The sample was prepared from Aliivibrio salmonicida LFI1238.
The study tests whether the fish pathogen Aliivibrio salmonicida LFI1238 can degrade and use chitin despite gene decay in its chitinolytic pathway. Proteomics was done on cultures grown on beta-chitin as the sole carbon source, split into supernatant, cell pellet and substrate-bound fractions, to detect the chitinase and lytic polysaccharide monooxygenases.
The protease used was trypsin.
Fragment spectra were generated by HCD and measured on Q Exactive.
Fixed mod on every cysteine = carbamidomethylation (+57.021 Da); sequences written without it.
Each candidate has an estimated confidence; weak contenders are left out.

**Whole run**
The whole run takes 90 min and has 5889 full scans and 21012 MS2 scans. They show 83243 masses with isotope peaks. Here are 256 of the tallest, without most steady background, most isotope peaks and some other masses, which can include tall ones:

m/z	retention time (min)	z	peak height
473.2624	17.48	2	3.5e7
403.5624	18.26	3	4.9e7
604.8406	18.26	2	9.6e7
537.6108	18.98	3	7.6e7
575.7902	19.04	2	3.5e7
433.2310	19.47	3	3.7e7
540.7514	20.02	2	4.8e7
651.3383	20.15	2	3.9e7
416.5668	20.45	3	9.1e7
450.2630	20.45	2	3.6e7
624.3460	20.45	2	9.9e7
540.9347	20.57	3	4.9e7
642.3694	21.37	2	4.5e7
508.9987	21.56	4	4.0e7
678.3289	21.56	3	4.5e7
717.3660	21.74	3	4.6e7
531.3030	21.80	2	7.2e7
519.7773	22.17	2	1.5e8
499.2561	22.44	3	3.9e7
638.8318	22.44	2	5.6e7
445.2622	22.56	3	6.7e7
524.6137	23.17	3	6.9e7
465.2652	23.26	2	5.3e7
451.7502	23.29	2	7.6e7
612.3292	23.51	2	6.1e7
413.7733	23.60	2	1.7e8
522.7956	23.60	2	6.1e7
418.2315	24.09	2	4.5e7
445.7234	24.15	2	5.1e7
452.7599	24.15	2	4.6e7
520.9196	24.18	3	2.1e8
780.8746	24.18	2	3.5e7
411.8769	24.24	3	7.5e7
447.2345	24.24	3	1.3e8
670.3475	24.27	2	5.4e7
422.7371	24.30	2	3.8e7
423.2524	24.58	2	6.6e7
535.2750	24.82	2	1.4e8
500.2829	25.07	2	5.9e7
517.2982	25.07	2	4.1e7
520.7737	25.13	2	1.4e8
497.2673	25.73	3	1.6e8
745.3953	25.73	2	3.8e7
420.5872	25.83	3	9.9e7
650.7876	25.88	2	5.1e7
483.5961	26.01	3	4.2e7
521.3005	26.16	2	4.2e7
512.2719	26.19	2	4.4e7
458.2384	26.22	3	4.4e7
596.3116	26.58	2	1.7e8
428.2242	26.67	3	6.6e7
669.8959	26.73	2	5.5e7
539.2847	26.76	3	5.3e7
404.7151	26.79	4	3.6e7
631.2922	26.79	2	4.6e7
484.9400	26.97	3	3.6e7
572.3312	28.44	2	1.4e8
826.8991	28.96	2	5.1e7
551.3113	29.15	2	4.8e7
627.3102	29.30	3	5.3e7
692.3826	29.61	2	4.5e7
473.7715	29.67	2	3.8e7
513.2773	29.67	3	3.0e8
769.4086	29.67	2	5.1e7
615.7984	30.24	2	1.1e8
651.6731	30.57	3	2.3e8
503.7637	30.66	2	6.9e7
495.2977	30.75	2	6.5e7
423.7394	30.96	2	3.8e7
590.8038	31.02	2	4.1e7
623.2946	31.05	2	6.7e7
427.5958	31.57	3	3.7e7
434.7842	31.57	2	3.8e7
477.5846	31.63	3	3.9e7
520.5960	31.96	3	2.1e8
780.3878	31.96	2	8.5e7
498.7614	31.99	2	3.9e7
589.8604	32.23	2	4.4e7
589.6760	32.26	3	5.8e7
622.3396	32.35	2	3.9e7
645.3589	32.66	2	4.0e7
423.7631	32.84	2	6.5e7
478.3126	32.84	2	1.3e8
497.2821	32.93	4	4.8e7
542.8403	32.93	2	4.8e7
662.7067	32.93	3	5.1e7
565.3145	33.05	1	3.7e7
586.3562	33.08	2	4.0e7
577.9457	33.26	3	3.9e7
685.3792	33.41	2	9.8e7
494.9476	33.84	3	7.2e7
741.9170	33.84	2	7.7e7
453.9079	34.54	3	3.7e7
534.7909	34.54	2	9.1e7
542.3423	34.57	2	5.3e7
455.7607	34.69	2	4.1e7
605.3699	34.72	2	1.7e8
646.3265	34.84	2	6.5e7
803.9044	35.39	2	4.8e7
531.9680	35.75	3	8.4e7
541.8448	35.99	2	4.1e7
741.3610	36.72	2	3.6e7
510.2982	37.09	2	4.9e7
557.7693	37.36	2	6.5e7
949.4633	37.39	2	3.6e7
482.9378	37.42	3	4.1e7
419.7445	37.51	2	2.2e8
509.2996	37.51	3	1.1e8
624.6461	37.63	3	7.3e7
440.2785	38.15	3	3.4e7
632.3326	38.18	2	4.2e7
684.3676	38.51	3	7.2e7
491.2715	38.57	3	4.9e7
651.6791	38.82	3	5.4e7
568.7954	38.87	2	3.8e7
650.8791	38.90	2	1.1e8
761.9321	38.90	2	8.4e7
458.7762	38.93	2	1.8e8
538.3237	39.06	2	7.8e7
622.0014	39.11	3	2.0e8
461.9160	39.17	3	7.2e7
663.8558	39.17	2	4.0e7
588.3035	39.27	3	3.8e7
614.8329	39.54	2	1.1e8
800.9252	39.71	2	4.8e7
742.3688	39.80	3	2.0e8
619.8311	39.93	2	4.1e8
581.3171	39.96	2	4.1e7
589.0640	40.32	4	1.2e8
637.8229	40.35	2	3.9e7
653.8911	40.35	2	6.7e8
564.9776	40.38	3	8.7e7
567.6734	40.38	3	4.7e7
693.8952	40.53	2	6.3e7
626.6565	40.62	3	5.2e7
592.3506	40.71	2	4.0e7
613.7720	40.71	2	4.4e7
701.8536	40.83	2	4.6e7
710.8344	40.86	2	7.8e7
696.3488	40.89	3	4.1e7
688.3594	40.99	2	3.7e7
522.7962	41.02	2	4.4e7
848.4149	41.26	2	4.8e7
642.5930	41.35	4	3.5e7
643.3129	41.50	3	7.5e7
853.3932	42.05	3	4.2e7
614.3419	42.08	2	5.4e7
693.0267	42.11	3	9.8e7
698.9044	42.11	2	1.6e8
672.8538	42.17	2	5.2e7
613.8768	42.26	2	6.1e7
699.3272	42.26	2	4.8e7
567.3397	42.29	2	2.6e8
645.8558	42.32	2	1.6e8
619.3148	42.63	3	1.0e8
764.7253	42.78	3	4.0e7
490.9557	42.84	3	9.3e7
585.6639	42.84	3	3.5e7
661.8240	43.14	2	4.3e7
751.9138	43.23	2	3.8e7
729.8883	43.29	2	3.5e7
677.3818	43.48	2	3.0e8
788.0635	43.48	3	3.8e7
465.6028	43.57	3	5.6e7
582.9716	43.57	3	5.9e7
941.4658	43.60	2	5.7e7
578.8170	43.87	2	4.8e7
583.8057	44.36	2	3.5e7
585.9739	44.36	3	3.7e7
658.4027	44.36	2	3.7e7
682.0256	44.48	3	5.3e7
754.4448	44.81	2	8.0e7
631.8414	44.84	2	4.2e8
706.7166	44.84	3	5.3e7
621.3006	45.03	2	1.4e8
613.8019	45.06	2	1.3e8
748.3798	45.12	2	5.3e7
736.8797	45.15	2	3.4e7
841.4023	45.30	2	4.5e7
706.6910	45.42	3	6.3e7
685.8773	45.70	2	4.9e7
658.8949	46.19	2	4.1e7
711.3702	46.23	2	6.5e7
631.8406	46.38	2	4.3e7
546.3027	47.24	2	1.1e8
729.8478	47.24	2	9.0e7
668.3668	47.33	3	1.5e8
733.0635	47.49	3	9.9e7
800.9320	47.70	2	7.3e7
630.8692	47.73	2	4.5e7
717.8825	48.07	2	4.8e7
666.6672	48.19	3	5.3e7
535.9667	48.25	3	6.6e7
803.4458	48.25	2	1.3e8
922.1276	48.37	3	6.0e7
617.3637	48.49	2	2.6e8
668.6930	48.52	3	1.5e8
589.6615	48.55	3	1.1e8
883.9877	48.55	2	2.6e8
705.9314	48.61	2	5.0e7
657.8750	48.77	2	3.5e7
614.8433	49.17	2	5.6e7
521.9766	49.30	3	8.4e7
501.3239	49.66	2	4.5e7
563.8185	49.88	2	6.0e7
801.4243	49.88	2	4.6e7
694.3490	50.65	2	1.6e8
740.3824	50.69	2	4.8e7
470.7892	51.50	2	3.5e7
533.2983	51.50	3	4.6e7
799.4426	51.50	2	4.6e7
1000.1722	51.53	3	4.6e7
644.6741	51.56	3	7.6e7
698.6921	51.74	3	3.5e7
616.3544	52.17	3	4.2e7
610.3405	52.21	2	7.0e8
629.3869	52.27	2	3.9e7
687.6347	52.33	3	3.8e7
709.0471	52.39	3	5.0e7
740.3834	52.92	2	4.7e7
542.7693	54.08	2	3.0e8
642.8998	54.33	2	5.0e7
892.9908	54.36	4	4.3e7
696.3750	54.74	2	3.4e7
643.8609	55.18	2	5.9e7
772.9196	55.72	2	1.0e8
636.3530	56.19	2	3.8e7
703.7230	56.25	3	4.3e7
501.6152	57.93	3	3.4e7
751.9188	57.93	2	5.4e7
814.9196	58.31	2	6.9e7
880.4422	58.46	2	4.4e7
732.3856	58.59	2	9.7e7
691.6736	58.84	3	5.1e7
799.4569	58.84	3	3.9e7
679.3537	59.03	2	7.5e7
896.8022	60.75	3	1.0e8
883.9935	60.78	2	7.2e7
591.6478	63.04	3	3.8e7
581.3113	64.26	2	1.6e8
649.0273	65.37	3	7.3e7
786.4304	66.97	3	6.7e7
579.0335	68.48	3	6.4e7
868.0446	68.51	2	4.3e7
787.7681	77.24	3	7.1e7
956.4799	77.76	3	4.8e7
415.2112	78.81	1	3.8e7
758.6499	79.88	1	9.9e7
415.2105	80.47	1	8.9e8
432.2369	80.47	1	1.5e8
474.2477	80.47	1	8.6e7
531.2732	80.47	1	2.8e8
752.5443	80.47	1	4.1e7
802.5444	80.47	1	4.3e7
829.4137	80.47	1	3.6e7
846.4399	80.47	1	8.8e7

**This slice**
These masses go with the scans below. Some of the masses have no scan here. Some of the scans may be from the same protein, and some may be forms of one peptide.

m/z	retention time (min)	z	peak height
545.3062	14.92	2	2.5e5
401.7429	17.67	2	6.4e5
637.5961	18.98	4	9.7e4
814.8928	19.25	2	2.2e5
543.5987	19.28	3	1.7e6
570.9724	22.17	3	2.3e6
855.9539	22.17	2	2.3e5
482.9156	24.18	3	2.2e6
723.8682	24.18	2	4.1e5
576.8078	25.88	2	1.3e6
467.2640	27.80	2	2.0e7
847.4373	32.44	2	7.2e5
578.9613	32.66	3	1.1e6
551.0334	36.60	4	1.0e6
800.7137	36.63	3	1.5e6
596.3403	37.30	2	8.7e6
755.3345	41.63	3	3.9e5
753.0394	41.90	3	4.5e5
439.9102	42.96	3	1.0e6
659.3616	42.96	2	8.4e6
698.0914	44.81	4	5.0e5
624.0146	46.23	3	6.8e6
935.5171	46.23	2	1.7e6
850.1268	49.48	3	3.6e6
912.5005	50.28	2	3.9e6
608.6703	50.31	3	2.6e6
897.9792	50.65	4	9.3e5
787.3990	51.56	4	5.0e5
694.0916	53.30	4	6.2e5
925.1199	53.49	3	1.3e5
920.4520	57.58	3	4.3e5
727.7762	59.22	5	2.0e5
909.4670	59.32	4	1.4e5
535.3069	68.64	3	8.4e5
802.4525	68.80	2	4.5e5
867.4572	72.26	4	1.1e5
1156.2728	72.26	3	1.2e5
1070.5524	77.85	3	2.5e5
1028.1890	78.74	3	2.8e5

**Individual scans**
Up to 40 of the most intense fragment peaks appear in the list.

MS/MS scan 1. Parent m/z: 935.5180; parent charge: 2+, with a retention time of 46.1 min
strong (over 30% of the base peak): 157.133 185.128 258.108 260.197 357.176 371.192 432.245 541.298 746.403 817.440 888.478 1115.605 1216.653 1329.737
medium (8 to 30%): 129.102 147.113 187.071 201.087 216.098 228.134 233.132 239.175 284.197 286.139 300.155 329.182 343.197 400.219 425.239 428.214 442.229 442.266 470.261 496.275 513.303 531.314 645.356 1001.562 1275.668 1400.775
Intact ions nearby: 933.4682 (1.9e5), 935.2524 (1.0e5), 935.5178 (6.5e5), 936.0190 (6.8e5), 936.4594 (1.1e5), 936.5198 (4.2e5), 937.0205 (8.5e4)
Fragment annotation: {"y9": 888.478, "y12": 1216.653, "b2": 185.128, "GEA internal": 258.108, "y8": 817.440, "b6": 541.298, "y2": 260.197, "AVGE internal": 357.176, "y4": 432.245, "y7": 746.403, "GEAI internal": 371.192, "y11": 1115.605, "y13": 1329.737, "a2": 157.133, "y10": 1001.562, "y5-H2O": 513.303, "y6": 645.356, "y5": 531.314, "y1-H2O": 129.102, "VGE internal": 286.139, "GE internal": 187.071, "a5": 442.266, "ITN internal": 329.182, "y14": 1400.775, "b5": 470.261, "y1": 147.113, "TN internal": 216.098, "b3": 284.197, "EA internal": 201.087, "AITN internal": 400.219, "NI internal": 228.134}
Putative peptide: LAVGEAITNIAATNVGDIK (0.99)
Source protein: Phosphoribosylformylglycinamidine synthase (purL, B6EH08)

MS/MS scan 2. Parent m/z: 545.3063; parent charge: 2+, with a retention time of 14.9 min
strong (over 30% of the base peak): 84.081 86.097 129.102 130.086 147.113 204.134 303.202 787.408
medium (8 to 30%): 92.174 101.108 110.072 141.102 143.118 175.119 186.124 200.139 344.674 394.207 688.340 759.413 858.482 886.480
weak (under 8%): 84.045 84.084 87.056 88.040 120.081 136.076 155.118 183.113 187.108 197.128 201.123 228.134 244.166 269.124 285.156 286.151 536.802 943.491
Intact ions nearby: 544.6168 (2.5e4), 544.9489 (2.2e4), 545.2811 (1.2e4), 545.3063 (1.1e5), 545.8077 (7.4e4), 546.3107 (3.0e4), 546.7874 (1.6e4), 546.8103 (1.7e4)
Fragment annotation: {"y2": 204.134, "y1-H2O": 129.102, "K-NH3 immonium": 84.081, "y1": 147.113, "y3": 303.202, "b7": 787.408, "y1-NH3": 130.086, "b6": 688.340, "y2-H2O": 186.124, "b8": 886.480, "a7": 759.413, "a8": 858.482, "b6^2": 344.674, "K immonium": 101.108, "b7^2": 394.207, "b2-NH3": 269.124, "Y immonium": 136.076, "b2": 286.151, "y2-NH3": 187.108, "E-H2O immonium": 84.045, "b9": 943.491}
Putative peptide: ERAPYAVVGK (0.99)
Source protein: Phosphoribosylformylglycinamidine synthase (purL, B6EH08)

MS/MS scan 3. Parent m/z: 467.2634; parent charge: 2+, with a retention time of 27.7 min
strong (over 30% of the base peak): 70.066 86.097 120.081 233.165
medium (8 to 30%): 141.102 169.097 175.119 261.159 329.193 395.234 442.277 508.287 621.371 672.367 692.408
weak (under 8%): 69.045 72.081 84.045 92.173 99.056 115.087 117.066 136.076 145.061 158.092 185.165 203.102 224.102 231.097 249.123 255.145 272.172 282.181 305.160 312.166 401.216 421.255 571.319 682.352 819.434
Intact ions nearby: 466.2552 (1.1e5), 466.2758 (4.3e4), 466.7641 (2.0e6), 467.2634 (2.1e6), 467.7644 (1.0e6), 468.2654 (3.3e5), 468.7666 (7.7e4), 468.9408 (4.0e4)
Fragment annotation: {"L/I immonium": 86.097, "F immonium": 120.081, "P immonium": 70.066, "PA internal": 169.097, "PA-CO internal": 141.102, "y5": 621.371, "y7^2": 395.234, "y4": 508.287, "y6": 692.408, "y1": 175.119, "a2": 117.066, "V immonium": 72.081, "b2": 145.061, "PAL internal": 282.181, "y2-NH3": 305.160, "b3-H2O": 224.102, "y3": 421.255, "y1-NH3": 158.092}
Putative peptide: GSPALSVFR (0.95)
Source protein: Phosphoribosylformylglycinamidine synthase (purL, B6EH08)
Apparently also in the isolation window: LFTELGPR, charge 2, m/z 466.76; its peaks: b2 261.159, y2 272.172, y3 329.193, y4 442.277, y5 571.319, y6 672.367, y7 819.434

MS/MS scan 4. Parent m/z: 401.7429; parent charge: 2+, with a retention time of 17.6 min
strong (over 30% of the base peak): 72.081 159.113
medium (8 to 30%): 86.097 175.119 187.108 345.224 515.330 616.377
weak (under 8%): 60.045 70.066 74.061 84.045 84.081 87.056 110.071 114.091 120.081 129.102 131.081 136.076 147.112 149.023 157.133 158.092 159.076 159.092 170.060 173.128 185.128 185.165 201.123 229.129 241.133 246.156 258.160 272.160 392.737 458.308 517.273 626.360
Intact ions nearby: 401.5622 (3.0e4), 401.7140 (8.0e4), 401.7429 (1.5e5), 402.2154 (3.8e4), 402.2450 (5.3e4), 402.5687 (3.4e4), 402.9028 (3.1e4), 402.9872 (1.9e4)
Fragment annotation: {"a2": 159.113, "V immonium": 72.081, "L/I immonium": 86.097, "b2": 187.108, "y6": 616.377, "y1": 175.119, "y5": 515.330, "y3": 345.224, "T immonium": 74.061, "a1": 60.045, "y4": 458.308, "VT-CO internal": 173.128, "TG internal": 159.076, "VT internal": 201.123, "y2": 246.156, "TGL internal": 272.160, "TG-CO internal": 131.081, "y2-NH3": 229.129, "parent-H2O^2": 392.737, "y1-NH3": 158.092}
Putative peptide: SVTGLVAR (0.99)
Source protein: Phosphoribosylformylglycinamidine synthase (purL, B6EH08)

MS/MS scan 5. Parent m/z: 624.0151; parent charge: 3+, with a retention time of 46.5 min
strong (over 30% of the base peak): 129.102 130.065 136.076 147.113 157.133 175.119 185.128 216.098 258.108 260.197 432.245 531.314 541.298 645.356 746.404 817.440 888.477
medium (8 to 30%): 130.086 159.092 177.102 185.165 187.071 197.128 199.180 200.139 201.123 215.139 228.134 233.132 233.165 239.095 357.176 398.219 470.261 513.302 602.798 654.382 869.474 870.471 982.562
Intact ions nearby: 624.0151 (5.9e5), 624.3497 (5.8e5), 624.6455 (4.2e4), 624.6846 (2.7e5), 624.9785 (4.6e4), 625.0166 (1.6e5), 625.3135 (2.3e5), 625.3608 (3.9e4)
Same neutral mass as scan 1, in a different charge state and at about the same time. The peaks in common include scan 1's y1, y2, y4, y5, y6, y7, y8 and y9.
Fragment annotation: {"y9": 888.477, "b2": 185.128, "y8": 817.440, "a2": 157.133, "y2": 260.197, "y4": 432.245, "y7": 746.404, "y1-H2O": 129.102, "TN internal": 216.098, "y1": 147.113, "b6": 541.298, "y6": 645.356, "GEA internal": 258.108, "y5": 531.314, "y9-H2O": 870.471, "b9": 869.474, "NI-CO internal": 200.139, "b7": 654.382, "y1-NH3": 130.086, "AVGE internal": 357.176, "NI internal": 228.134, "b5": 470.261, "b10": 982.562, "GE internal": 187.071, "y5-H2O": 513.302, "IT-H2O internal": 197.128, "IT internal": 215.139}
Putative peptide: LAVGEAITNIAATNVGDIK (0.99)
Source protein: Phosphoribosylformylglycinamidine synthase (purL, B6EH08)

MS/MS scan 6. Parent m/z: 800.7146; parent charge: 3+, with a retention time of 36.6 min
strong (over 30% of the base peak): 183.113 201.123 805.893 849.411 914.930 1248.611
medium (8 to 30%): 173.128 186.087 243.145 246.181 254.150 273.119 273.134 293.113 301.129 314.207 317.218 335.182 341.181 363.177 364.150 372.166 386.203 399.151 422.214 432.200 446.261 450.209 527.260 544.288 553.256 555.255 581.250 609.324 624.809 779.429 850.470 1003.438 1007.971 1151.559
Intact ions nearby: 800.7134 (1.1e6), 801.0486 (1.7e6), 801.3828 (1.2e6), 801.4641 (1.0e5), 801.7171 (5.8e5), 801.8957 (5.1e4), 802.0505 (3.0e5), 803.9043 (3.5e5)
Fragment annotation: {"y12": 1248.611, "y16^2": 805.893, "y17^2": 849.411, "b2-H2O": 183.113, "y18^2": 914.930, "b2": 201.123, "a2": 173.128, "b3-H2O": 254.150, "PAGH internal": 363.177, "y3": 317.218, "SAN internal": 273.119, "y2": 246.181, "y12^2": 624.809, "NW-CO internal": 273.134, "NW internal": 301.129, "b4": 386.203, "y19^2": 1007.971, "b5-NH3": 555.255, "y8": 850.470, "y5": 609.324, "y11": 1151.559, "y4": 446.261, "ANW internal": 372.166, "YE internal": 293.113, "YEA internal": 364.150, "AN internal": 186.087, "y7": 779.429, "PGED internal": 399.151}
Putative peptide: LSANWMSPAGHPGEDAGLYEAVK (0.99)
Source protein: Phosphoribosylformylglycinamidine synthase (purL, B6EH08)

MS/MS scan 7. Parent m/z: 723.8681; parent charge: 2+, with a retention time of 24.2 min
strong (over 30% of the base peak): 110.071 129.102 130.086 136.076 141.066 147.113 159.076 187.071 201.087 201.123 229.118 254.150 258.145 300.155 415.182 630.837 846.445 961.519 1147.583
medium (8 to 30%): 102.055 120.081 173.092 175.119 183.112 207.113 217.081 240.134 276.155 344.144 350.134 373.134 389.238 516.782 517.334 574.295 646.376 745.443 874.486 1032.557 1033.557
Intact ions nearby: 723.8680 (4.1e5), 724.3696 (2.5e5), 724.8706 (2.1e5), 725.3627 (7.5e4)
Fragment annotation: {"y1-H2O": 129.102, "DL internal": 229.118, "b2": 187.071, "y1": 147.113, "y8": 961.519, "DL-CO internal": 201.123, "y1-NH3": 130.086, "y2-H2O": 258.145, "b4": 415.182, "b3": 300.155, "y10": 1147.583, "a2": 159.076, "y11^2": 630.837, "y9 isotope": 1033.557, "y4": 517.334, "y6": 745.443, "y9": 1032.557, "DLD internal": 344.144, "y5": 646.376, "y3": 389.238, "y10^2": 574.295, "y7": 874.486, "y2": 276.155, "y9^2": 516.782, "SE internal": 217.081, "E immonium": 102.055}
Putative peptide: ADLDASEVEKLEK (0.99)
Source protein: Phosphoribosylformylglycinamidine synthase (purL, B6EH08)

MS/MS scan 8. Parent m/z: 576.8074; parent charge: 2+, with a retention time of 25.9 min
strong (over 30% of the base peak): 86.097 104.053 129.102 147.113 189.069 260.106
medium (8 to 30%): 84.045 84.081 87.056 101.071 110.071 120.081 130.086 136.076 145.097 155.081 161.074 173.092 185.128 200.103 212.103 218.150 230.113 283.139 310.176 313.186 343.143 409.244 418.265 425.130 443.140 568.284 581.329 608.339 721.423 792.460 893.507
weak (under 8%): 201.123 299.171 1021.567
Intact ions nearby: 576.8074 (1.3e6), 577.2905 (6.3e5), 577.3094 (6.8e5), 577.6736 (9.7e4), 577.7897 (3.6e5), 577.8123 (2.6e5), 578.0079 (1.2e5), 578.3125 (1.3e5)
Fragment annotation: {"M immonium": 104.053, "b2": 189.069, "L/I immonium": 86.097, "y1-H2O": 129.102, "y1": 147.113, "b3": 260.106, "Q immonium": 101.071, "K-NH3 immonium": 84.081, "y2": 310.176, "y5": 608.339, "y6": 721.423, "Y immonium": 136.076, "y1-NH3": 130.086, "Q-NH3 immonium": 84.045, "a2": 161.074, "AT internal": 173.092, "y7": 792.460, "AT-CO internal": 145.097, "GAT-H2O internal": 212.103, "AQ internal": 200.103, "y3": 409.244, "LAQ internal": 313.186, "AL internal": 185.128, "AT-H2O internal": 155.081, "y8": 893.507, "GAT internal": 230.113, "b4-H2O": 343.143, "AQV internal": 299.171, "y10": 1021.567}
Putative peptide: MGATALAQVYK (0.99)
Source protein: Phosphoribosylformylglycinamidine synthase (purL, B6EH08)

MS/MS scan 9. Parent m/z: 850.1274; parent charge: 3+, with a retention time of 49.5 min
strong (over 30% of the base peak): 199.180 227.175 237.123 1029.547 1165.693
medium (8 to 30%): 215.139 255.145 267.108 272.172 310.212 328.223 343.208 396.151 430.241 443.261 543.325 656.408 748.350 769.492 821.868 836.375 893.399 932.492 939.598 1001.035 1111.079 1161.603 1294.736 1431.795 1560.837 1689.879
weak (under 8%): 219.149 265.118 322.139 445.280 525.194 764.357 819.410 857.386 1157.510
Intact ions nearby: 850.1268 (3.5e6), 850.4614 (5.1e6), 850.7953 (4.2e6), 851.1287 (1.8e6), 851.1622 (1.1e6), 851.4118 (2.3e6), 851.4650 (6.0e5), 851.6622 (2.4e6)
Fragment annotation: {"y11": 1165.693, "a2": 199.180, "b2": 227.175, "y19^2": 1029.547, "TY-CO internal": 237.123, "y4": 430.241, "y5": 543.325, "y12": 1294.736, "b3-H2O": 310.212, "y6": 656.408, "b3": 328.223, "y13": 1431.795, "y21^2": 1161.603, "y18^2": 1001.035, "y9": 939.598, "y7": 769.492, "y20^2": 1111.079, "y15": 1689.879, "EH internal": 267.108, "y14": 1560.837, "y2": 272.172, "y2-NH3": 255.145, "y3": 343.208, "LT internal": 215.139, "EEH internal": 396.151, "TYG internal": 322.139, "TY internal": 265.118, "EEHE internal": 525.194}
Putative peptide: LLTYGPTIEEHEPEGLLLLSAPR (0.99)
Source protein: Phosphoribosylformylglycinamidine synthase (purL, B6EH08)

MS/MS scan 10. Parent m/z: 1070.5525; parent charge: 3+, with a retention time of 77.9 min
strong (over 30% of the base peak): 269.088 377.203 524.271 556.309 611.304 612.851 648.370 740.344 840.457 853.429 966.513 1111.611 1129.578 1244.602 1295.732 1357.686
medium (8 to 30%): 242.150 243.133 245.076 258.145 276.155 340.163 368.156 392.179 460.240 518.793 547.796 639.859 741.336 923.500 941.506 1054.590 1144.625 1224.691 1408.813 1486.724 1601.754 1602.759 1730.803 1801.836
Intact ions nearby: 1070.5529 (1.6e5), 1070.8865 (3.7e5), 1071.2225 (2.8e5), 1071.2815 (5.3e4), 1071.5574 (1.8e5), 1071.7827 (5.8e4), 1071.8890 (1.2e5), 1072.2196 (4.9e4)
Fragment annotation: {"y5": 611.304, "b11": 1111.611, "y7": 853.429, "y6": 740.344, "y3": 377.203, "y10": 1244.602, "b5": 556.309, "b8": 840.457, "b13": 1295.732, "b13^2": 648.370, "y4": 524.271, "y8": 966.513, "y9": 1129.578, "b12^2": 612.851, "y11": 1357.686, "b10": 1054.590, "b12": 1224.691, "y13 isotope": 1602.759, "ED internal": 245.076, "y13": 1601.754, "b14": 1408.813, "y15": 1801.836, "y2-H2O": 258.145, "y2": 276.155, "y14": 1730.803, "b9": 941.506, "y12": 1486.724, "LE internal": 243.133, "b11-NH3^2": 547.796, "b10-H2O^2": 518.793, "b9-H2O": 923.500, "b13-NH3^2": 639.859, "GLA internal": 242.150, "IDY internal": 392.179}
Putative peptide: KALENANVTLGLALAEDEIDYLLESFTEK (0.99)
Source protein: Phosphoribosylformylglycinamidine synthase (purL, B6EH08)

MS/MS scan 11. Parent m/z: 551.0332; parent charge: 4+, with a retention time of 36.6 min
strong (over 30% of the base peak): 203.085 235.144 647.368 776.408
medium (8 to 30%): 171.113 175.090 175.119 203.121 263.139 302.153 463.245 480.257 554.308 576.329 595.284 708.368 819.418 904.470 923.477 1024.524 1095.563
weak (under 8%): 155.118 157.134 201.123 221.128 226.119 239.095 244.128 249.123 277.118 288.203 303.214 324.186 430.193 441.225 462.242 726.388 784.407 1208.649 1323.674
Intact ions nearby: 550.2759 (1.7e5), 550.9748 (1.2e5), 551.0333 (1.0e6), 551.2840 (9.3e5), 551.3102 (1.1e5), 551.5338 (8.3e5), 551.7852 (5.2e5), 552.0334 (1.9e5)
Fragment annotation: {"a2": 235.144, "y5": 647.368, "y6": 776.408, "MA internal": 203.085, "y3": 463.245, "y1": 175.119, "b2": 263.139, "MA-CO internal": 175.090, "y7": 923.477, "y8": 1024.524, "y4": 576.329, "VMA internal": 302.153, "y14^2": 819.418, "y9": 1095.563, "y16^2": 904.470, "AV internal": 171.113, "y7^2": 462.242, "y5^2": 324.186, "TF-CO internal": 221.128, "ADKD internal": 430.193, "y2": 303.214, "y12^2": 726.388, "TF internal": 249.123, "DK internal": 244.128, "y10": 1208.649, "FE internal": 277.118, "y11": 1323.674}
Putative peptide: YVMAVADKDLATFEAICKR (0.99)
Source protein: Phosphoribosylformylglycinamidine synthase (purL, B6EH08)
Apparently also in the isolation window: HGFVIEGEAIDSAFR, charge 3, m/z 549.94; its peaks: b4 441.225, y4 480.257, b5 554.308, y5 595.284, y6 708.368

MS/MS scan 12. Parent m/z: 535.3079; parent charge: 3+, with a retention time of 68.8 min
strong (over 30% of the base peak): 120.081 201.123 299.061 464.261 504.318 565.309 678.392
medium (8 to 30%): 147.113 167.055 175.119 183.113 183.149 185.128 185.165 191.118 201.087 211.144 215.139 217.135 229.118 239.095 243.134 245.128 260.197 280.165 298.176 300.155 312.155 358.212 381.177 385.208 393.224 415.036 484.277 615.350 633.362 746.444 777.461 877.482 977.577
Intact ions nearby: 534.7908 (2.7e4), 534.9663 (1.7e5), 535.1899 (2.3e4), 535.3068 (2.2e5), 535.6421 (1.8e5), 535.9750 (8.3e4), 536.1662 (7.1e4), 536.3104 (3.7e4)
Fragment annotation: {"y5": 565.309, "y6": 678.392, "y4": 464.261, "a2": 201.123, "F immonium": 120.081, "y1": 175.119, "y7": 777.461, "SPL-H2O internal": 280.165, "y3": 393.224, "PL-CO internal": 183.149, "SPL internal": 298.176, "b2": 229.118, "IT internal": 215.139, "b3-H2O": 312.155, "y9": 977.577, "PL internal": 211.144}
Putative peptide: EVTSPLSLVITAFAR (0.99)
Source protein: Phosphoribosylformylglycinamidine synthase (purL, B6EH08)
Apparently also in the isolation window: LAAEVLEMIEPFIK, charge 3, m/z 534.97; its peaks: y1 147.113, b2 185.128, y2 260.197, b4 385.208, b5 484.277, y4 504.318, y5 633.362, y6 746.444, y7 877.482

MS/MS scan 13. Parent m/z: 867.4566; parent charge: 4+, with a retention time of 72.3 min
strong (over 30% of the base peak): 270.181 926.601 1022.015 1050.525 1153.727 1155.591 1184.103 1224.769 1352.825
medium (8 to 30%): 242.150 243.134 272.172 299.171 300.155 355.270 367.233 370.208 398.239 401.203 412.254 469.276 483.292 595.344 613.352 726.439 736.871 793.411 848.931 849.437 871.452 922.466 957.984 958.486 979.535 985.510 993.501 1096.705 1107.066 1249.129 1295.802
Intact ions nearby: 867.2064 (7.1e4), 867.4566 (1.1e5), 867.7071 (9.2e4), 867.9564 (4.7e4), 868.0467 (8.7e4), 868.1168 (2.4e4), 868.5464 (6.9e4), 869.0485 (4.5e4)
Fragment annotation: {"y19^2": 1050.525, "y18^2": 1022.015, "y21^2": 1155.591, "y22^2": 1184.103, "y16^2 isotope": 958.486, "y15^2": 922.466, "y16^2": 957.984, "y8": 979.535, "y14^2 isotope": 849.437, "b6": 613.352, "y20^2": 1107.066, "TALD internal": 401.203, "LGGA internal": 299.171, "y14^2": 848.931, "y17^2": 993.501, "NLLG internal": 398.239, "ALD internal": 300.155, "b7": 726.439, "b4-H2O": 367.233, "LE internal": 243.134, "b6-H2O": 595.344}
Putative peptide: IVTALDIMLEGPLGGAAFNNEFGRPNLLGYFR selected as M+1 (0.90)
Source protein: Phosphoribosylformylglycinamidine synthase (purL, B6EH08)

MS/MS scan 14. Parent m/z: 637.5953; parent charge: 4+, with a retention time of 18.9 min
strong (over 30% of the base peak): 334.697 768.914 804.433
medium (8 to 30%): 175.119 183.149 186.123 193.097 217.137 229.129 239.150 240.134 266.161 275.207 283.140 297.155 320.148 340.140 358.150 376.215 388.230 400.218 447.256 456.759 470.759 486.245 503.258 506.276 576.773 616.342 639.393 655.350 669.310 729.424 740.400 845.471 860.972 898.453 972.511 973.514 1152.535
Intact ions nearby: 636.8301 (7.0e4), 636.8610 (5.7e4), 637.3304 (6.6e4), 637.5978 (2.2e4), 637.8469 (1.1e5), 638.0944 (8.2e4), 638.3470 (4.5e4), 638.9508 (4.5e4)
Fragment annotation: {"y14^2": 768.914, "y15^2": 804.433, "a2": 193.097, "b3": 358.150, "b8^2": 470.759, "y16^2": 860.972, "y11^2": 655.350, "y13^2": 740.400, "y2": 275.207, "HK internal": 266.161, "b3-H2O": 340.140, "b9^2": 506.276, "y5": 639.393, "b4": 486.245}
Putative peptide: GYHKPIMLAGGLGNIRDDHVQKK (0.90)
Source protein: Phosphoribosylformylglycinamidine synthase (purL, B6EH08)

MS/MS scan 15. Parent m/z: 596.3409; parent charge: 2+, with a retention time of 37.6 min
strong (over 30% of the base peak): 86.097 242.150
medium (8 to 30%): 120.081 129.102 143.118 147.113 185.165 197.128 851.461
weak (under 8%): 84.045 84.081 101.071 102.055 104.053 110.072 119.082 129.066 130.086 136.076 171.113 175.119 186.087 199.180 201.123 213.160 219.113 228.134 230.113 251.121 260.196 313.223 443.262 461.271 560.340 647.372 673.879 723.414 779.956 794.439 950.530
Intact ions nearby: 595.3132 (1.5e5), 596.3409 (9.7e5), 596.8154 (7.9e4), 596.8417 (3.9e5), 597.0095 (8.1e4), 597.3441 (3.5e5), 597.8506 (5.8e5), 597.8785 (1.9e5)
Fragment annotation: {"L/I immonium": 86.097, "b3": 242.150, "F immonium": 120.081, "y8": 851.461, "y1-H2O": 129.102, "LV-CO internal": 185.165, "GL-CO internal": 143.118, "y1": 147.113, "y4": 461.271, "y6": 647.372, "K-NH3 immonium": 84.081, "GL internal": 171.113, "y7": 794.439, "y1-NH3": 130.086, "y9": 950.530, "a2": 101.071, "y5": 560.340, "b2": 129.066, "NL internal": 228.134, "y2": 260.196, "y4-H2O": 443.262, "LV internal": 213.160}
Putative peptide: AGLVGFSVSNLK (0.99)
Source protein: Phosphoribosylformylglycinamidine synthase (purL, B6EH08)

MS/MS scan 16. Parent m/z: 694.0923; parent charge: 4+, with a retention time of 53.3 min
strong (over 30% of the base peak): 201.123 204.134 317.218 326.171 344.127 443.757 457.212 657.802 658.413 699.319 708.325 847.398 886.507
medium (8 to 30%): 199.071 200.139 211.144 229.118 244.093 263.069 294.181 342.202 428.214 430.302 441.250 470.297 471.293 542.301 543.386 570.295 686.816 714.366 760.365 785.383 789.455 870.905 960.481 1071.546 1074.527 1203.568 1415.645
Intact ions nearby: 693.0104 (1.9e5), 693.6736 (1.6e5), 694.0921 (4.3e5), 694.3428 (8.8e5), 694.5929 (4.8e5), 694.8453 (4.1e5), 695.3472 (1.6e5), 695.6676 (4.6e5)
Fragment annotation: {"y8": 886.507, "PID internal": 326.171, "PMD internal": 344.127, "y2": 204.134, "b12^2": 708.325, "a2": 201.123, "y3": 317.218, "b12-H2O^2": 699.319, "y8^2": 443.757, "y6": 658.413, "PMDI internal": 457.212, "b11^2": 657.802, "y4": 430.302, "DM(ox) internal": 263.069, "b2": 229.118, "PMDIL internal": 570.295, "y5": 543.386, "b6": 714.366, "b4": 470.297, "y7": 789.455, "PI internal": 211.144, "DIL internal": 342.202, "b15^2": 870.905, "b12": 1415.645}
Putative peptide: DLKLEDSHFDNTPIDM(ox)PMDILLGK (0.99)
Source protein: Phosphoribosylformylglycinamidine synthase (purL, B6EH08)

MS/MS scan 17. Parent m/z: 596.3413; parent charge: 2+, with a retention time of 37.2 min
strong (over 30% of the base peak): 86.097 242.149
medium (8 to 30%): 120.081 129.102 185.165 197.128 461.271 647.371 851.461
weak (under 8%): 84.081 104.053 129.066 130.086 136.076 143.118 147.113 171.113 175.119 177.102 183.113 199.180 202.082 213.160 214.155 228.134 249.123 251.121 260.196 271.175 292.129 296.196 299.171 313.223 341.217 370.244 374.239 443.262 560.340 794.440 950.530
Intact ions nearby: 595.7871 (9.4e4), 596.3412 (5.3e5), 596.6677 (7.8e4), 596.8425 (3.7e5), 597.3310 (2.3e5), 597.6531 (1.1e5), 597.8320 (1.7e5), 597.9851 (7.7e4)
The same precursor as scan 15 and at about the same time. The peaks in common include that scan's y1, y2, y4, y5, y6, y7, y8 and y9.
Fragment annotation: {"L/I immonium": 86.097, "b3": 242.149, "y8": 851.461, "F immonium": 120.081, "y6": 647.371, "y4": 461.271, "LV-CO internal": 185.165, "y1-H2O": 129.102, "a4": 313.223, "y1": 147.113, "y7": 794.440, "K-NH3 immonium": 84.081, "y9": 950.530, "y3": 374.239, "y5": 560.340, "y1-NH3": 130.086, "a3": 214.155, "GL internal": 171.113, "y2": 260.196, "GL-CO internal": 143.118, "b2": 129.066, "SN internal": 202.082, "NL internal": 228.134, "LV internal": 213.160, "y4-H2O": 443.262, "b4": 341.217, "GFS internal": 292.129}
Putative peptide: AGLVGFSVSNLK (0.99)
Source protein: Phosphoribosylformylglycinamidine synthase (purL, B6EH08)

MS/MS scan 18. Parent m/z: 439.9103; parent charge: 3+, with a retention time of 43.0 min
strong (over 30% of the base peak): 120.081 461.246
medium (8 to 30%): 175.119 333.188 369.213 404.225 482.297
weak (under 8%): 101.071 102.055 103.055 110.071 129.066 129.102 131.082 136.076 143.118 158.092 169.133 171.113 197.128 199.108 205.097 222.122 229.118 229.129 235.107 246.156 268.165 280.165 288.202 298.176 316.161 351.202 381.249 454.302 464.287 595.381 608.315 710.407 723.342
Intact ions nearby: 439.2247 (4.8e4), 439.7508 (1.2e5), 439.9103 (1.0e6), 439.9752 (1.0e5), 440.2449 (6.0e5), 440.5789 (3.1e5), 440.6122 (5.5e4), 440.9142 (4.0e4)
Fragment annotation: {"F immonium": 120.081, "y5": 461.246, "y3": 333.188, "y1": 175.119, "y4": 404.225, "b4": 369.213, "b5": 482.297, "b7": 710.407, "b3": 298.176, "y6": 608.315, "PVA internal": 268.165, "y1-NH3": 158.092, "GA-CO internal": 101.071, "a2": 171.113, "y2": 246.156, "PV internal": 197.128, "PV-CO internal": 169.133, "b5-H2O": 464.287, "PVAL internal": 381.249, "b2": 199.108, "FG internal": 205.097, "LD internal": 229.118, "y2-NH3": 229.129, "GA internal": 129.066, "y3-NH3": 316.161, "a5": 454.302, "b6": 595.381, "b4-H2O": 351.202, "y5-H2O^2": 222.122, "y7": 723.342, "b3-H2O": 280.165}
Putative peptide: TPVALLDFGASAR (0.99)
Source protein: Phosphoribosylformylglycinamidine synthase (purL, B6EH08)

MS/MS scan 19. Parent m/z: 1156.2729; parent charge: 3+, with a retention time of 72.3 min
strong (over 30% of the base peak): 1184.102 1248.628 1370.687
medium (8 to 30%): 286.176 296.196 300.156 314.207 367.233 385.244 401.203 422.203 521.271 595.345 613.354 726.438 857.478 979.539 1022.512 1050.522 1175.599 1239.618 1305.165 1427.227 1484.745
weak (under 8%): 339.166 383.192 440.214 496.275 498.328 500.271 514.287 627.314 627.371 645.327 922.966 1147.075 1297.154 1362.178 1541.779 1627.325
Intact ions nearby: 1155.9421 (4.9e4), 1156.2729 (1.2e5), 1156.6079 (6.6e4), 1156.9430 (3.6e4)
Fragment annotation: {"y22^2": 1184.102, "y25^2": 1370.687, "y23^2": 1248.628, "y24^2": 1305.165, "b6": 613.354, "TALD internal": 401.203, "y22-NH3^2": 1175.599, "y27^2": 1484.745, "y26^2": 1427.227, "b4": 385.244, "TAL internal": 286.176, "y19^2": 1050.522, "b4-H2O": 367.233, "y23-H2O^2": 1239.618, "y8": 979.539, "b7": 726.438, "ALD internal": 300.156, "b6-H2O": 595.345, "b8": 857.478, "b3-H2O": 296.196, "b3": 314.207, "b5": 498.328, "y30^2": 1627.325, "y25-NH3^2": 1362.178, "y21-NH3^2": 1147.075}
Putative peptide: IVTALDIMLEGPLGGAAFNNEFGRPNLLGYFR selected as M+1 (0.90)
Source protein: Phosphoribosylformylglycinamidine synthase (purL, B6EH08)

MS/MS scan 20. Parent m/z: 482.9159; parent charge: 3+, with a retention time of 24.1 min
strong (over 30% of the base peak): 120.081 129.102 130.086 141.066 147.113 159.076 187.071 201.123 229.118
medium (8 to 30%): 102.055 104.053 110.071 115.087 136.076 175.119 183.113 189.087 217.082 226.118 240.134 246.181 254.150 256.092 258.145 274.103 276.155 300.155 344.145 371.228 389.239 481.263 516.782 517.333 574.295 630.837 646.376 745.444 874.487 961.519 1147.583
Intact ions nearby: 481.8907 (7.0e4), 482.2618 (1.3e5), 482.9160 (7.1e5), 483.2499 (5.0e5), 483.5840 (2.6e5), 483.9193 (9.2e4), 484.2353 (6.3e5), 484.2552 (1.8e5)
Same neutral mass as scan 7, at another charge and at about the same time. Shared peaks include scan 7's y5, y6, y7, y8, y9^2, y10, y10^2 and y11^2.
Fragment annotation: {"a2": 159.076, "y1-H2O": 129.102, "b2": 187.071, "DL-CO internal": 201.123, "y1": 147.113, "DL internal": 229.118, "y1-NH3": 130.086, "y6": 745.444, "y10^2": 574.295, "y8": 961.519, "y9^2": 516.782, "y5": 646.376, "y8^2": 481.263, "SE internal": 217.082, "E immonium": 102.055, "y2-H2O": 258.145, "y3": 389.239, "DLD internal": 344.145, "y7": 874.487, "y4": 517.333, "y11^2": 630.837, "DAS-H2O internal": 256.092, "b3": 300.155, "SE-CO internal": 189.087, "y3-H2O": 371.228, "y2": 276.155, "y10": 1147.583, "DAS internal": 274.103}
Putative peptide: ADLDASEVEKLEK (0.99)
Source protein: Phosphoribosylformylglycinamidine synthase (purL, B6EH08)

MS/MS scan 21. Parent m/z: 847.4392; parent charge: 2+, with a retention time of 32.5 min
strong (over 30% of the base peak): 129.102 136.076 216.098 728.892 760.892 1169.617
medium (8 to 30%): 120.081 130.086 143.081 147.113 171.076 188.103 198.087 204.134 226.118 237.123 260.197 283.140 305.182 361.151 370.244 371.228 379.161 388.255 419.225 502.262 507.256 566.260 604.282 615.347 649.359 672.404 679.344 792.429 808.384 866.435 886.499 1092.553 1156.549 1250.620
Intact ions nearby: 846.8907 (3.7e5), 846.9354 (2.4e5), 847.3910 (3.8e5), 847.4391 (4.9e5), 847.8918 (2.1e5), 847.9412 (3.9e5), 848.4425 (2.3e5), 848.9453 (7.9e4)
Fragment annotation: {"y1-H2O": 129.102, "y11": 1169.617, "y1": 147.113, "y2": 260.197, "y1-NH3": 130.086, "y3-H2O": 370.244, "b12^2": 604.282, "y3-NH3": 371.228, "b5-H2O": 507.256, "y3": 388.255, "y6": 672.404, "b8": 808.384, "y8": 886.499, "b4-H2O": 379.161, "y12^2": 649.359}
Putative peptide: (pyro)-QLGDKPADVDNAVQLK (0.99)
Source protein: Phosphoribosylformylglycinamidine synthase (purL, B6EH08)
Apparently also in the isolation window: NTYGTGCFLLM(ox)NTGK, charge 2, m/z 846.89; its peaks: y2 204.134, b2 216.098, y3 305.182, y4 419.225, y5 566.260, y6 679.344, y7 792.429, y10 1156.549

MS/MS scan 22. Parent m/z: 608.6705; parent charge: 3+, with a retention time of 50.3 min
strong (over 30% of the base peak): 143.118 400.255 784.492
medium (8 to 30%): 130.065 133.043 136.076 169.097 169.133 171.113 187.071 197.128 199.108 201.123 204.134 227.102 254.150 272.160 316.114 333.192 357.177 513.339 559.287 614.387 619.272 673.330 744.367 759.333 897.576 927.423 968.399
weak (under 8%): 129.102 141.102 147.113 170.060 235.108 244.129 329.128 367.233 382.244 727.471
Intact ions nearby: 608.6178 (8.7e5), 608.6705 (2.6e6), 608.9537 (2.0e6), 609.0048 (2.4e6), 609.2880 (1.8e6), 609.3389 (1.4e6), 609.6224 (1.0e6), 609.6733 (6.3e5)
Fragment annotation: {"y4": 400.255, "a2": 143.118, "y8": 784.492, "y2": 204.134, "b2": 171.113, "b7": 759.333, "y6": 614.387, "GE internal": 187.071, "PVG internal": 254.150, "GLT internal": 272.160, "b4": 357.177, "PV internal": 197.128, "y5": 513.339, "GEE internal": 316.114, "C(cam) immonium": 133.043, "y9": 897.576, "PA internal": 169.097, "PV-CO internal": 169.133, "b9": 927.423, "CPA internal": 329.128, "IPVG internal": 367.233, "y1-H2O": 129.102, "PA-CO internal": 141.102, "y1": 147.113, "y4-H2O": 382.244, "y7": 727.471}
Putative peptide: AVGEELCPALGLTIPVGK (0.99)
Source protein: Phosphoribosylformylglycinamidine synthase (purL, B6EH08)
Apparently also in the isolation window: LGADFDYADLANPEWK, charge 3, m/z 608.95; its peaks: y2 333.192, y4 559.287, b6 619.272, y5 673.330, y6 744.367, b9 968.399

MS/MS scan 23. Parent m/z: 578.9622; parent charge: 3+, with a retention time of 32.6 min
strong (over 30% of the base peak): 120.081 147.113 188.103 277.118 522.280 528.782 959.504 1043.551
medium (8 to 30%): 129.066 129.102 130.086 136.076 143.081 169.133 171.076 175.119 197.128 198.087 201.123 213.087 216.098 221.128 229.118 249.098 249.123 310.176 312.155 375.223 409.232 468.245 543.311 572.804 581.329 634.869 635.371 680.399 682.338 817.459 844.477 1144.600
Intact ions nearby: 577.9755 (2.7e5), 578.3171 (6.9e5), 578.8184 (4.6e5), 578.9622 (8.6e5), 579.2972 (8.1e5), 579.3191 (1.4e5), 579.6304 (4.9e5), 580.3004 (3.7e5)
Fragment annotation: {"F immonium": 120.081, "FE internal": 277.118, "y9^2": 522.280, "a2": 188.103, "y9": 1043.551, "y1": 147.113, "TF internal": 249.123, "b2": 216.098, "y1-H2O": 129.102, "VT internal": 201.123, "Y immonium": 136.076, "y1-NH3": 130.086, "y10^2": 572.804, "y5": 581.329, "y7^2": 409.232, "TF-CO internal": 221.128, "y7": 817.459, "y2": 310.176, "y4": 468.245, "b2-H2O": 198.087, "EV internal": 229.118, "y10": 1144.600, "y6": 680.399}
Putative peptide: NTFEVTPEHVLSAYK (0.99)
Source protein: Phosphoribosylformylglycinamidine synthase (purL, B6EH08)

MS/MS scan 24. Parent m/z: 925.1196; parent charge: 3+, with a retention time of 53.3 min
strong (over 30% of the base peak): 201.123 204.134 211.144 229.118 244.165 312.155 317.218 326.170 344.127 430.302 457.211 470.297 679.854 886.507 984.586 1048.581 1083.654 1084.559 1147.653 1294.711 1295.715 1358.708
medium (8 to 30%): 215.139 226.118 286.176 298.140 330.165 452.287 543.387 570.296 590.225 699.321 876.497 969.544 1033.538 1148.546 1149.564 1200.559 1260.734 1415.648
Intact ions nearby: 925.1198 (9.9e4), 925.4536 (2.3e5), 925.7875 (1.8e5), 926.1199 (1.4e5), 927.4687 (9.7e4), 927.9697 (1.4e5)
The same neutral mass as scan 16, at another charge and at about the same time. Shared peaks include that scan's b2, b4, b12, y2, y3, y4, y5 and y8.
Fragment annotation: {"y2": 204.134, "y8": 886.507, "a2": 201.123, "PMD internal": 344.127, "y3": 317.218, "PID internal": 326.170, "b2": 229.118, "y4": 430.302, "y12^2": 679.854, "y12": 1358.708, "b4": 470.297, "y12-CH4SO isotope": 1295.715, "PMDI internal": 457.211, "PI internal": 211.144, "y12-CH4SO": 1294.711, "y9-CH4SO": 969.544, "b12": 1415.648, "y5": 543.387, "y9": 1033.538, "b12-H2O^2": 699.321, "b4-H2O": 452.287, "PMDIL internal": 570.296, "b10": 1200.559}
Putative peptide: DLKLEDSHFDNTPIDM(ox)PMDILLGK (0.90)
Source protein: Phosphoribosylformylglycinamidine synthase (purL, B6EH08)

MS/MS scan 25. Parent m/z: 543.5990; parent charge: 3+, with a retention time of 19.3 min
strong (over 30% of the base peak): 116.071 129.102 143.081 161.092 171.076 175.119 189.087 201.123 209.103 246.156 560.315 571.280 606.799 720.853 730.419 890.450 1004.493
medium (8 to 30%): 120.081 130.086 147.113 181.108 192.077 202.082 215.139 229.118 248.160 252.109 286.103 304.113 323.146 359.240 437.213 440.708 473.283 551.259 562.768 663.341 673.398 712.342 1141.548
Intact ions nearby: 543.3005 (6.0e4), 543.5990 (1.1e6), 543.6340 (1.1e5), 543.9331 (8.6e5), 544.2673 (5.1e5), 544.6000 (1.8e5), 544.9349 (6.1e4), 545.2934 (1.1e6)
Fragment annotation: {"y5": 560.315, "a2": 161.092, "y9": 1004.493, "y10^2": 571.280, "b2": 189.087, "y13^2": 720.853, "LS internal": 201.123, "y1": 175.119, "y7": 730.419, "AH internal": 209.103, "y8": 890.450, "b2-H2O": 171.076, "y11^2": 606.799, "y2": 246.156, "y4": 473.283, "DI internal": 229.118, "b3-H2O": 286.103, "y6": 673.398, "b3": 304.113, "y8-NH3^2": 437.213, "HN internal": 252.109, "y12^2": 663.341, "y3": 359.240, "SN internal": 202.082, "y13-NH3^2": 712.342, "y10": 1141.548, "y10-NH3^2": 562.768, "AHN internal": 323.146, "AH-CO internal": 181.108}
Putative peptide: STDIAHNCGLSNIAR (0.99)
Source protein: Phosphoribosylformylglycinamidine synthase (purL, B6EH08)

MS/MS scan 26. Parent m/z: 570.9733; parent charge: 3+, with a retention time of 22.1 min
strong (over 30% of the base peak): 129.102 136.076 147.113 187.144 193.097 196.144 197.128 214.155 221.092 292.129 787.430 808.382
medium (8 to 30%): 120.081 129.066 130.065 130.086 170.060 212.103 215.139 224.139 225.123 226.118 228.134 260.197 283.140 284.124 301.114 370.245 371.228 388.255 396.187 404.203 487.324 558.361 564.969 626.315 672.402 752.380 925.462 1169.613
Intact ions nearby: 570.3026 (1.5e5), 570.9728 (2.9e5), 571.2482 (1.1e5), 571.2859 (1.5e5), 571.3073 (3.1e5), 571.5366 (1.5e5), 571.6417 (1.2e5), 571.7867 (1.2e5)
Compared with scan 21, the neutral mass is about 17.03 Da heavier. The peaks in common include scan 21's y1, y2, y3, y6 and y11.
Fragment annotation: {"y1-H2O": 129.102, "y7": 787.430, "a2": 214.155, "y1": 147.113, "b8-NH3": 808.382, "y4": 487.324, "y2": 260.197, "y6": 672.402, "y5": 558.361, "parent-H2O^3": 564.969, "y3": 388.255, "PAD internal": 284.124, "y3-NH3": 371.228, "b2-NH3": 225.123, "y3-H2O": 370.245, "y1-NH3": 130.086, "b2-H2O": 224.139, "b4-H2O": 396.187, "DNA internal": 301.114, "y11": 1169.613, "b8-H2O^2": 404.203}
Putative peptide: QLGDKPADVDNAVQLK (0.99)
Source protein: Phosphoribosylformylglycinamidine synthase (purL, B6EH08)

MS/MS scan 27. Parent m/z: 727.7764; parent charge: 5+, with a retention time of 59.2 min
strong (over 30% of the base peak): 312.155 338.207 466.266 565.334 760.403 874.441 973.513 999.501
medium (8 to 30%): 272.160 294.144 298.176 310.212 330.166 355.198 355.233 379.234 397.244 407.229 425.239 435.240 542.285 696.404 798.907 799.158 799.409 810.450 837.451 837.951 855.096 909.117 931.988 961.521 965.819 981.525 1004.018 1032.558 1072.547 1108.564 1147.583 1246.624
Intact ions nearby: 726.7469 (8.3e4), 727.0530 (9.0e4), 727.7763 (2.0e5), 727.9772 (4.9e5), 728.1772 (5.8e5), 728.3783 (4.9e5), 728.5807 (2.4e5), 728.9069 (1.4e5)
Against scan 7, this peptide measures about 2188.12 Da heavier. Shared peaks include scan 7's y8, y9 and y10.
Fragment annotation: {"b3-H2O": 312.155, "y27^3": 999.501, "y24^3": 909.117, "y10": 1147.583, "b3": 330.166, "SLP internal": 298.176, "PVTG internal": 355.198, "y15^2 isotope": 837.951, "y9": 1032.558, "y8": 961.521, "y15^2": 837.451, "LPV internal": 310.212, "SLPV internal": 397.244, "y18^2": 1004.018, "TGI internal": 272.160, "y19^2": 1072.547, "b4-H2O": 425.239, "y26^3": 965.819}
Putative peptide: ELSLPVTGIYAEFAHFADVKADLDASEVEKLEK (0.90)
Source protein: Phosphoribosylformylglycinamidine synthase (purL, B6EH08)

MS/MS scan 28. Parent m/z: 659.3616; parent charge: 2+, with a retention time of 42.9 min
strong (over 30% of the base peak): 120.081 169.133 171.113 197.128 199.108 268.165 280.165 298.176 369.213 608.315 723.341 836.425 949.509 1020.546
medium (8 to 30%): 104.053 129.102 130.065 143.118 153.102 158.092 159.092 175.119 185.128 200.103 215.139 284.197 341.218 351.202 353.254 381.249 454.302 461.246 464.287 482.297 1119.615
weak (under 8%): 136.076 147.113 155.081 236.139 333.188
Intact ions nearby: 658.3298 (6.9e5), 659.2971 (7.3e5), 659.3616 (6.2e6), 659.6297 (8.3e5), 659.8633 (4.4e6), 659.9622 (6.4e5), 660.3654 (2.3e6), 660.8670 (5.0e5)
The same neutral mass as scan 18, at another charge and at about the same time. Shared peaks include that scan's b3, b4, b5, y1, y3, y5, y6 and y7.
Fragment annotation: {"a2": 171.113, "y6": 608.315, "y8": 836.425, "b2": 199.108, "y7": 723.341, "y10": 1020.546, "b3": 298.176, "b4": 369.213, "PVA internal": 268.165, "PV-CO internal": 169.133, "y9": 949.509, "PV internal": 197.128, "F immonium": 120.081, "b3-H2O": 280.165, "y5": 461.246, "y1": 175.119, "y11": 1119.615, "b5": 482.297, "PVAL internal": 381.249, "b4-H2O": 351.202, "b5-H2O": 464.287, "a5": 454.302, "a4": 341.218, "VAL internal": 284.197, "AL internal": 185.128, "y1-NH3": 158.092, "y3": 333.188}
Putative peptide: TPVALLDFGASAR (0.99)
Source protein: Phosphoribosylformylglycinamidine synthase (purL, B6EH08)

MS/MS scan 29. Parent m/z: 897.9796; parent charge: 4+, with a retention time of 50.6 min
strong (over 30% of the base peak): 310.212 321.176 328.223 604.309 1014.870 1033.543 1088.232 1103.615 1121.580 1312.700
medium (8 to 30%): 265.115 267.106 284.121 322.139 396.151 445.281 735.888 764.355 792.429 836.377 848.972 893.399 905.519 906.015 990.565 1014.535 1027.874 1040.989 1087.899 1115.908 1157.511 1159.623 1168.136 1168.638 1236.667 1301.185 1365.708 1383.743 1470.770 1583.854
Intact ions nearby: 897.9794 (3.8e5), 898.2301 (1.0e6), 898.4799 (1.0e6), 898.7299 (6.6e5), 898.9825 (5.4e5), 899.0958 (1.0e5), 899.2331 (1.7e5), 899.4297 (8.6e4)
Compared with scan 9, this peptide measures about 1040.53 Da heavier. The peaks in common include scan 9's b3. Shifted by that mass: that scan's y2 to 1312.700 (y12 here), y3 to 1383.743 (y13 here), y4 to 1470.770 (y14 here), y5 to 1583.854 (y15 here).
Fragment annotation: {"y21^2": 1103.615, "y29^3": 1033.543, "y28^3 isotope": 1014.870, "y30^3 isotope": 1088.232, "y31^3": 1121.580, "b3": 328.223, "y3": 321.176, "y5": 604.309, "b3-H2O": 310.212, "y12": 1312.700, "y14": 1470.770, "y15^2": 792.429, "y28^3": 1014.535, "y22^2 isotope": 1168.638, "y14^2": 735.888, "y30^3": 1087.899, "y16^2": 848.972, "y23^2": 1236.667, "y15": 1583.854, "y25^2": 1365.708, "y13": 1383.743, "y17^2 isotope": 906.015, "EEH internal": 396.151, "y22^2": 1168.136, "TYG internal": 322.139, "y24^2": 1301.185, "y22-NH3^2": 1159.623, "y17^2": 905.519, "y19^2": 990.565}
Putative peptide: LLTYGPTIEEHEPEGLLLLSAPRPGTISPWSSK (0.99)
Source protein: Phosphoribosylformylglycinamidine synthase (purL, B6EH08)

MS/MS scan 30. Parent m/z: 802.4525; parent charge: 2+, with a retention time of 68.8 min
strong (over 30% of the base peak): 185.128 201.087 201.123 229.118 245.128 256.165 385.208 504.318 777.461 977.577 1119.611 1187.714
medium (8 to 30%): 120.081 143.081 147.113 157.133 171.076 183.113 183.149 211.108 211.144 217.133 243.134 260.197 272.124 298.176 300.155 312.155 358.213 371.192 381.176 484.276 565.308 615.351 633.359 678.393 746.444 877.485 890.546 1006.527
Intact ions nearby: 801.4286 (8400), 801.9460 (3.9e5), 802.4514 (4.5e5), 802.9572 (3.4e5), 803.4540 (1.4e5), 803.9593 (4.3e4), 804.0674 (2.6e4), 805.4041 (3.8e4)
The same neutral mass as scan 12, at another charge and at about the same time. Recurring here: scan 12's b2, y5, y6, y7 and y9.
Fragment annotation: {"y11": 1187.714, "a2": 201.123, "y9": 977.577, "y7": 777.461, "b2": 229.118, "y6": 678.393, "y8": 890.546, "y5": 565.308, "b3-H2O": 312.155, "F immonium": 120.081, "SPL internal": 298.176, "b2-H2O": 211.108}
Putative peptide: EVTSPLSLVITAFAR (0.90)
Source protein: Phosphoribosylformylglycinamidine synthase (purL, B6EH08)
Apparently also in the isolation window: LAAEVLEMIEPFIK, charge 2, m/z 801.94; its peaks: y1 147.113, b2 185.128, b3 256.165, y2 260.197, b4 385.208, b5 484.276, y4 504.318, y5 633.359, y6 746.444, y7 877.485, y8 1006.527, y9 1119.611

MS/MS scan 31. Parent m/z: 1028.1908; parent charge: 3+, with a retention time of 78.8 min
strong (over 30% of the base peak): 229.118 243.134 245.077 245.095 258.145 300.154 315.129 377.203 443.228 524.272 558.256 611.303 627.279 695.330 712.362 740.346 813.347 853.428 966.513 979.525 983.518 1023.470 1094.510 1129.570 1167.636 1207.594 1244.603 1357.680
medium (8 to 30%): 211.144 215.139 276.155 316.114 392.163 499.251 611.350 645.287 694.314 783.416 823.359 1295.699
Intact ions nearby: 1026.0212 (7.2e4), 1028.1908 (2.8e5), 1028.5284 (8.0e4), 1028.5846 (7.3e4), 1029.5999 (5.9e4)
Fragment annotation: {"y6": 740.346, "y5": 611.303, "y10": 1244.603, "y7": 853.428, "y3": 377.203, "y8": 966.513, "y4": 524.272, "ED internal": 245.077, "y9": 1129.570, "b12": 1167.636, "b7": 712.362, "ID internal": 229.118, "b10": 983.518, "y11": 1357.680, "y2-H2O": 258.145, "b7-NH3": 695.330, "LE internal": 243.134, "ENA internal": 315.129, "b5": 499.251, "TL internal": 215.139, "AED internal": 316.114, "y2": 276.155}
Putative peptide: ALENANVTLGLALAEDEIDYLLESFTEK selected as M+1 (0.99)
Source protein: Phosphoribosylformylglycinamidine synthase (purL, B6EH08)

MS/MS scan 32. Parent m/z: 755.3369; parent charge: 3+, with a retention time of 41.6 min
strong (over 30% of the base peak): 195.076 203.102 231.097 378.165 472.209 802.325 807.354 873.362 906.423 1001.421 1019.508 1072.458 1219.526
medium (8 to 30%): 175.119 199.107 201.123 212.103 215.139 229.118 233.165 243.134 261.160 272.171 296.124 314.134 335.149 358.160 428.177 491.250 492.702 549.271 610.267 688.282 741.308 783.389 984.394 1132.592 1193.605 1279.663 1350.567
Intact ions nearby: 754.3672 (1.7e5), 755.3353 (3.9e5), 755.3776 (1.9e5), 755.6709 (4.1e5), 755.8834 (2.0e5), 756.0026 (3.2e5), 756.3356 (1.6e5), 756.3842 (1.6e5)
Fragment annotation: {"y7": 873.362, "y9": 1072.458, "y8": 1001.421, "y10": 1219.526, "y6": 802.325, "b2-NH3": 195.076, "y3": 472.209, "IE internal": 243.134, "b2": 212.103, "y11": 1350.567, "y2": 335.149, "PTD internal": 314.134, "y1": 175.119, "y5": 688.282, "DI-CO internal": 201.123, "b3-NH3": 296.124, "DI internal": 229.118, "y8-NH3": 984.394, "b4": 428.177, "y10^2": 610.267, "DIE internal": 358.160, "b7": 783.389, "IE-CO internal": 215.139, "PT internal": 199.107, "y12^2": 741.308, "y8-NH3^2": 492.702}
Putative peptide: NPTDIELMMFAQANSEHCR (0.99)
Source protein: Phosphoribosylformylglycinamidine synthase (purL, B6EH08)

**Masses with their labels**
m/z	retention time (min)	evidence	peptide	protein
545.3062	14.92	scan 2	ERAPYAVVGK	purL
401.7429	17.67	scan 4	SVTGLVAR	purL
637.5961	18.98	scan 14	GYHKPIMLAGGLGNIRDDHVQKK	purL
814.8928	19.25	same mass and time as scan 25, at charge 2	STDIAHNCGLSNIAR	purL
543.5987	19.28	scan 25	STDIAHNCGLSNIAR	purL
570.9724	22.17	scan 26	QLGDKPADVDNAVQLK	purL
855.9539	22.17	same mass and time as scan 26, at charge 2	QLGDKPADVDNAVQLK	purL
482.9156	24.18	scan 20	ADLDASEVEKLEK	purL
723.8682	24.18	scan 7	ADLDASEVEKLEK	purL
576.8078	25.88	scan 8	MGATALAQVYK	purL
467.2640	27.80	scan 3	GSPALSVFR	purL
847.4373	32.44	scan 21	(pyro)-QLGDKPADVDNAVQLK	purL
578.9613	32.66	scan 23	NTFEVTPEHVLSAYK	purL
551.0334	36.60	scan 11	YVMAVADKDLATFEAICKR	purL
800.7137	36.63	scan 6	LSANWMSPAGHPGEDAGLYEAVK	purL
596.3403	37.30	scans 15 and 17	AGLVGFSVSNLK	purL
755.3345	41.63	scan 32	NPTDIELMMFAQANSEHCR	purL
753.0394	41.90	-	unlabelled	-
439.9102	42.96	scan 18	TPVALLDFGASAR	purL
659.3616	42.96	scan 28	TPVALLDFGASAR	purL
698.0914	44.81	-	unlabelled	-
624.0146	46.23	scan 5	LAVGEAITNIAATNVGDIK	purL
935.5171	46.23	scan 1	LAVGEAITNIAATNVGDIK	purL
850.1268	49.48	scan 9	LLTYGPTIEEHEPEGLLLLSAPR	purL
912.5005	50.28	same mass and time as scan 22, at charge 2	AVGEELCPALGLTIPVGK	purL
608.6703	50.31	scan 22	AVGEELCPALGLTIPVGK	purL
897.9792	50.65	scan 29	LLTYGPTIEEHEPEGLLLLSAPRPGTISPWSSK	purL
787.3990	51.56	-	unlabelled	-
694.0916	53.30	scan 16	DLKLEDSHFDNTPIDM(ox)PMDILLGK	purL
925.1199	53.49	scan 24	DLKLEDSHFDNTPIDM(ox)PMDILLGK	purL
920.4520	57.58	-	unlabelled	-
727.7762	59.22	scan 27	ELSLPVTGIYAEFAHFADVKADLDASEVEKLEK	purL
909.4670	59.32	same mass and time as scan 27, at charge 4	ELSLPVTGIYAEFAHFADVKADLDASEVEKLEK	purL
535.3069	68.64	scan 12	EVTSPLSLVITAFAR	purL
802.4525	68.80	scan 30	EVTSPLSLVITAFAR	purL
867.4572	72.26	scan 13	IVTALDIMLEGPLGGAAFNNEFGRPNLLGYFR selected as M+1	purL
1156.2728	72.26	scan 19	IVTALDIMLEGPLGGAAFNNEFGRPNLLGYFR selected as M+1	purL
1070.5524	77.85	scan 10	KALENANVTLGLALAEDEIDYLLESFTEK	purL
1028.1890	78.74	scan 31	ALENANVTLGLALAEDEIDYLLESFTEK selected as M+1	purL

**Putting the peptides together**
- Scans 1, 2, 3, 4, 5, 6, 7, 8, 9, 10, 11, 12, 13, 14, 15, 16, 17, 18, 19, 20, 21, 22, 23, 24, 25, 26, 27, 28, 29, 30, 31 and 32: 24 peptides of Phosphoribosylformylglycinamidine synthase (purL, B6EH08). These scans cover residues 6-14, 24-104, 169-197, 201-219, 244-258, 331-342, 360-391, 407-429, 552-580, 586-609, 660-667, 702-733, 737-777, 794-808 and 841-867 of its 1309 residues.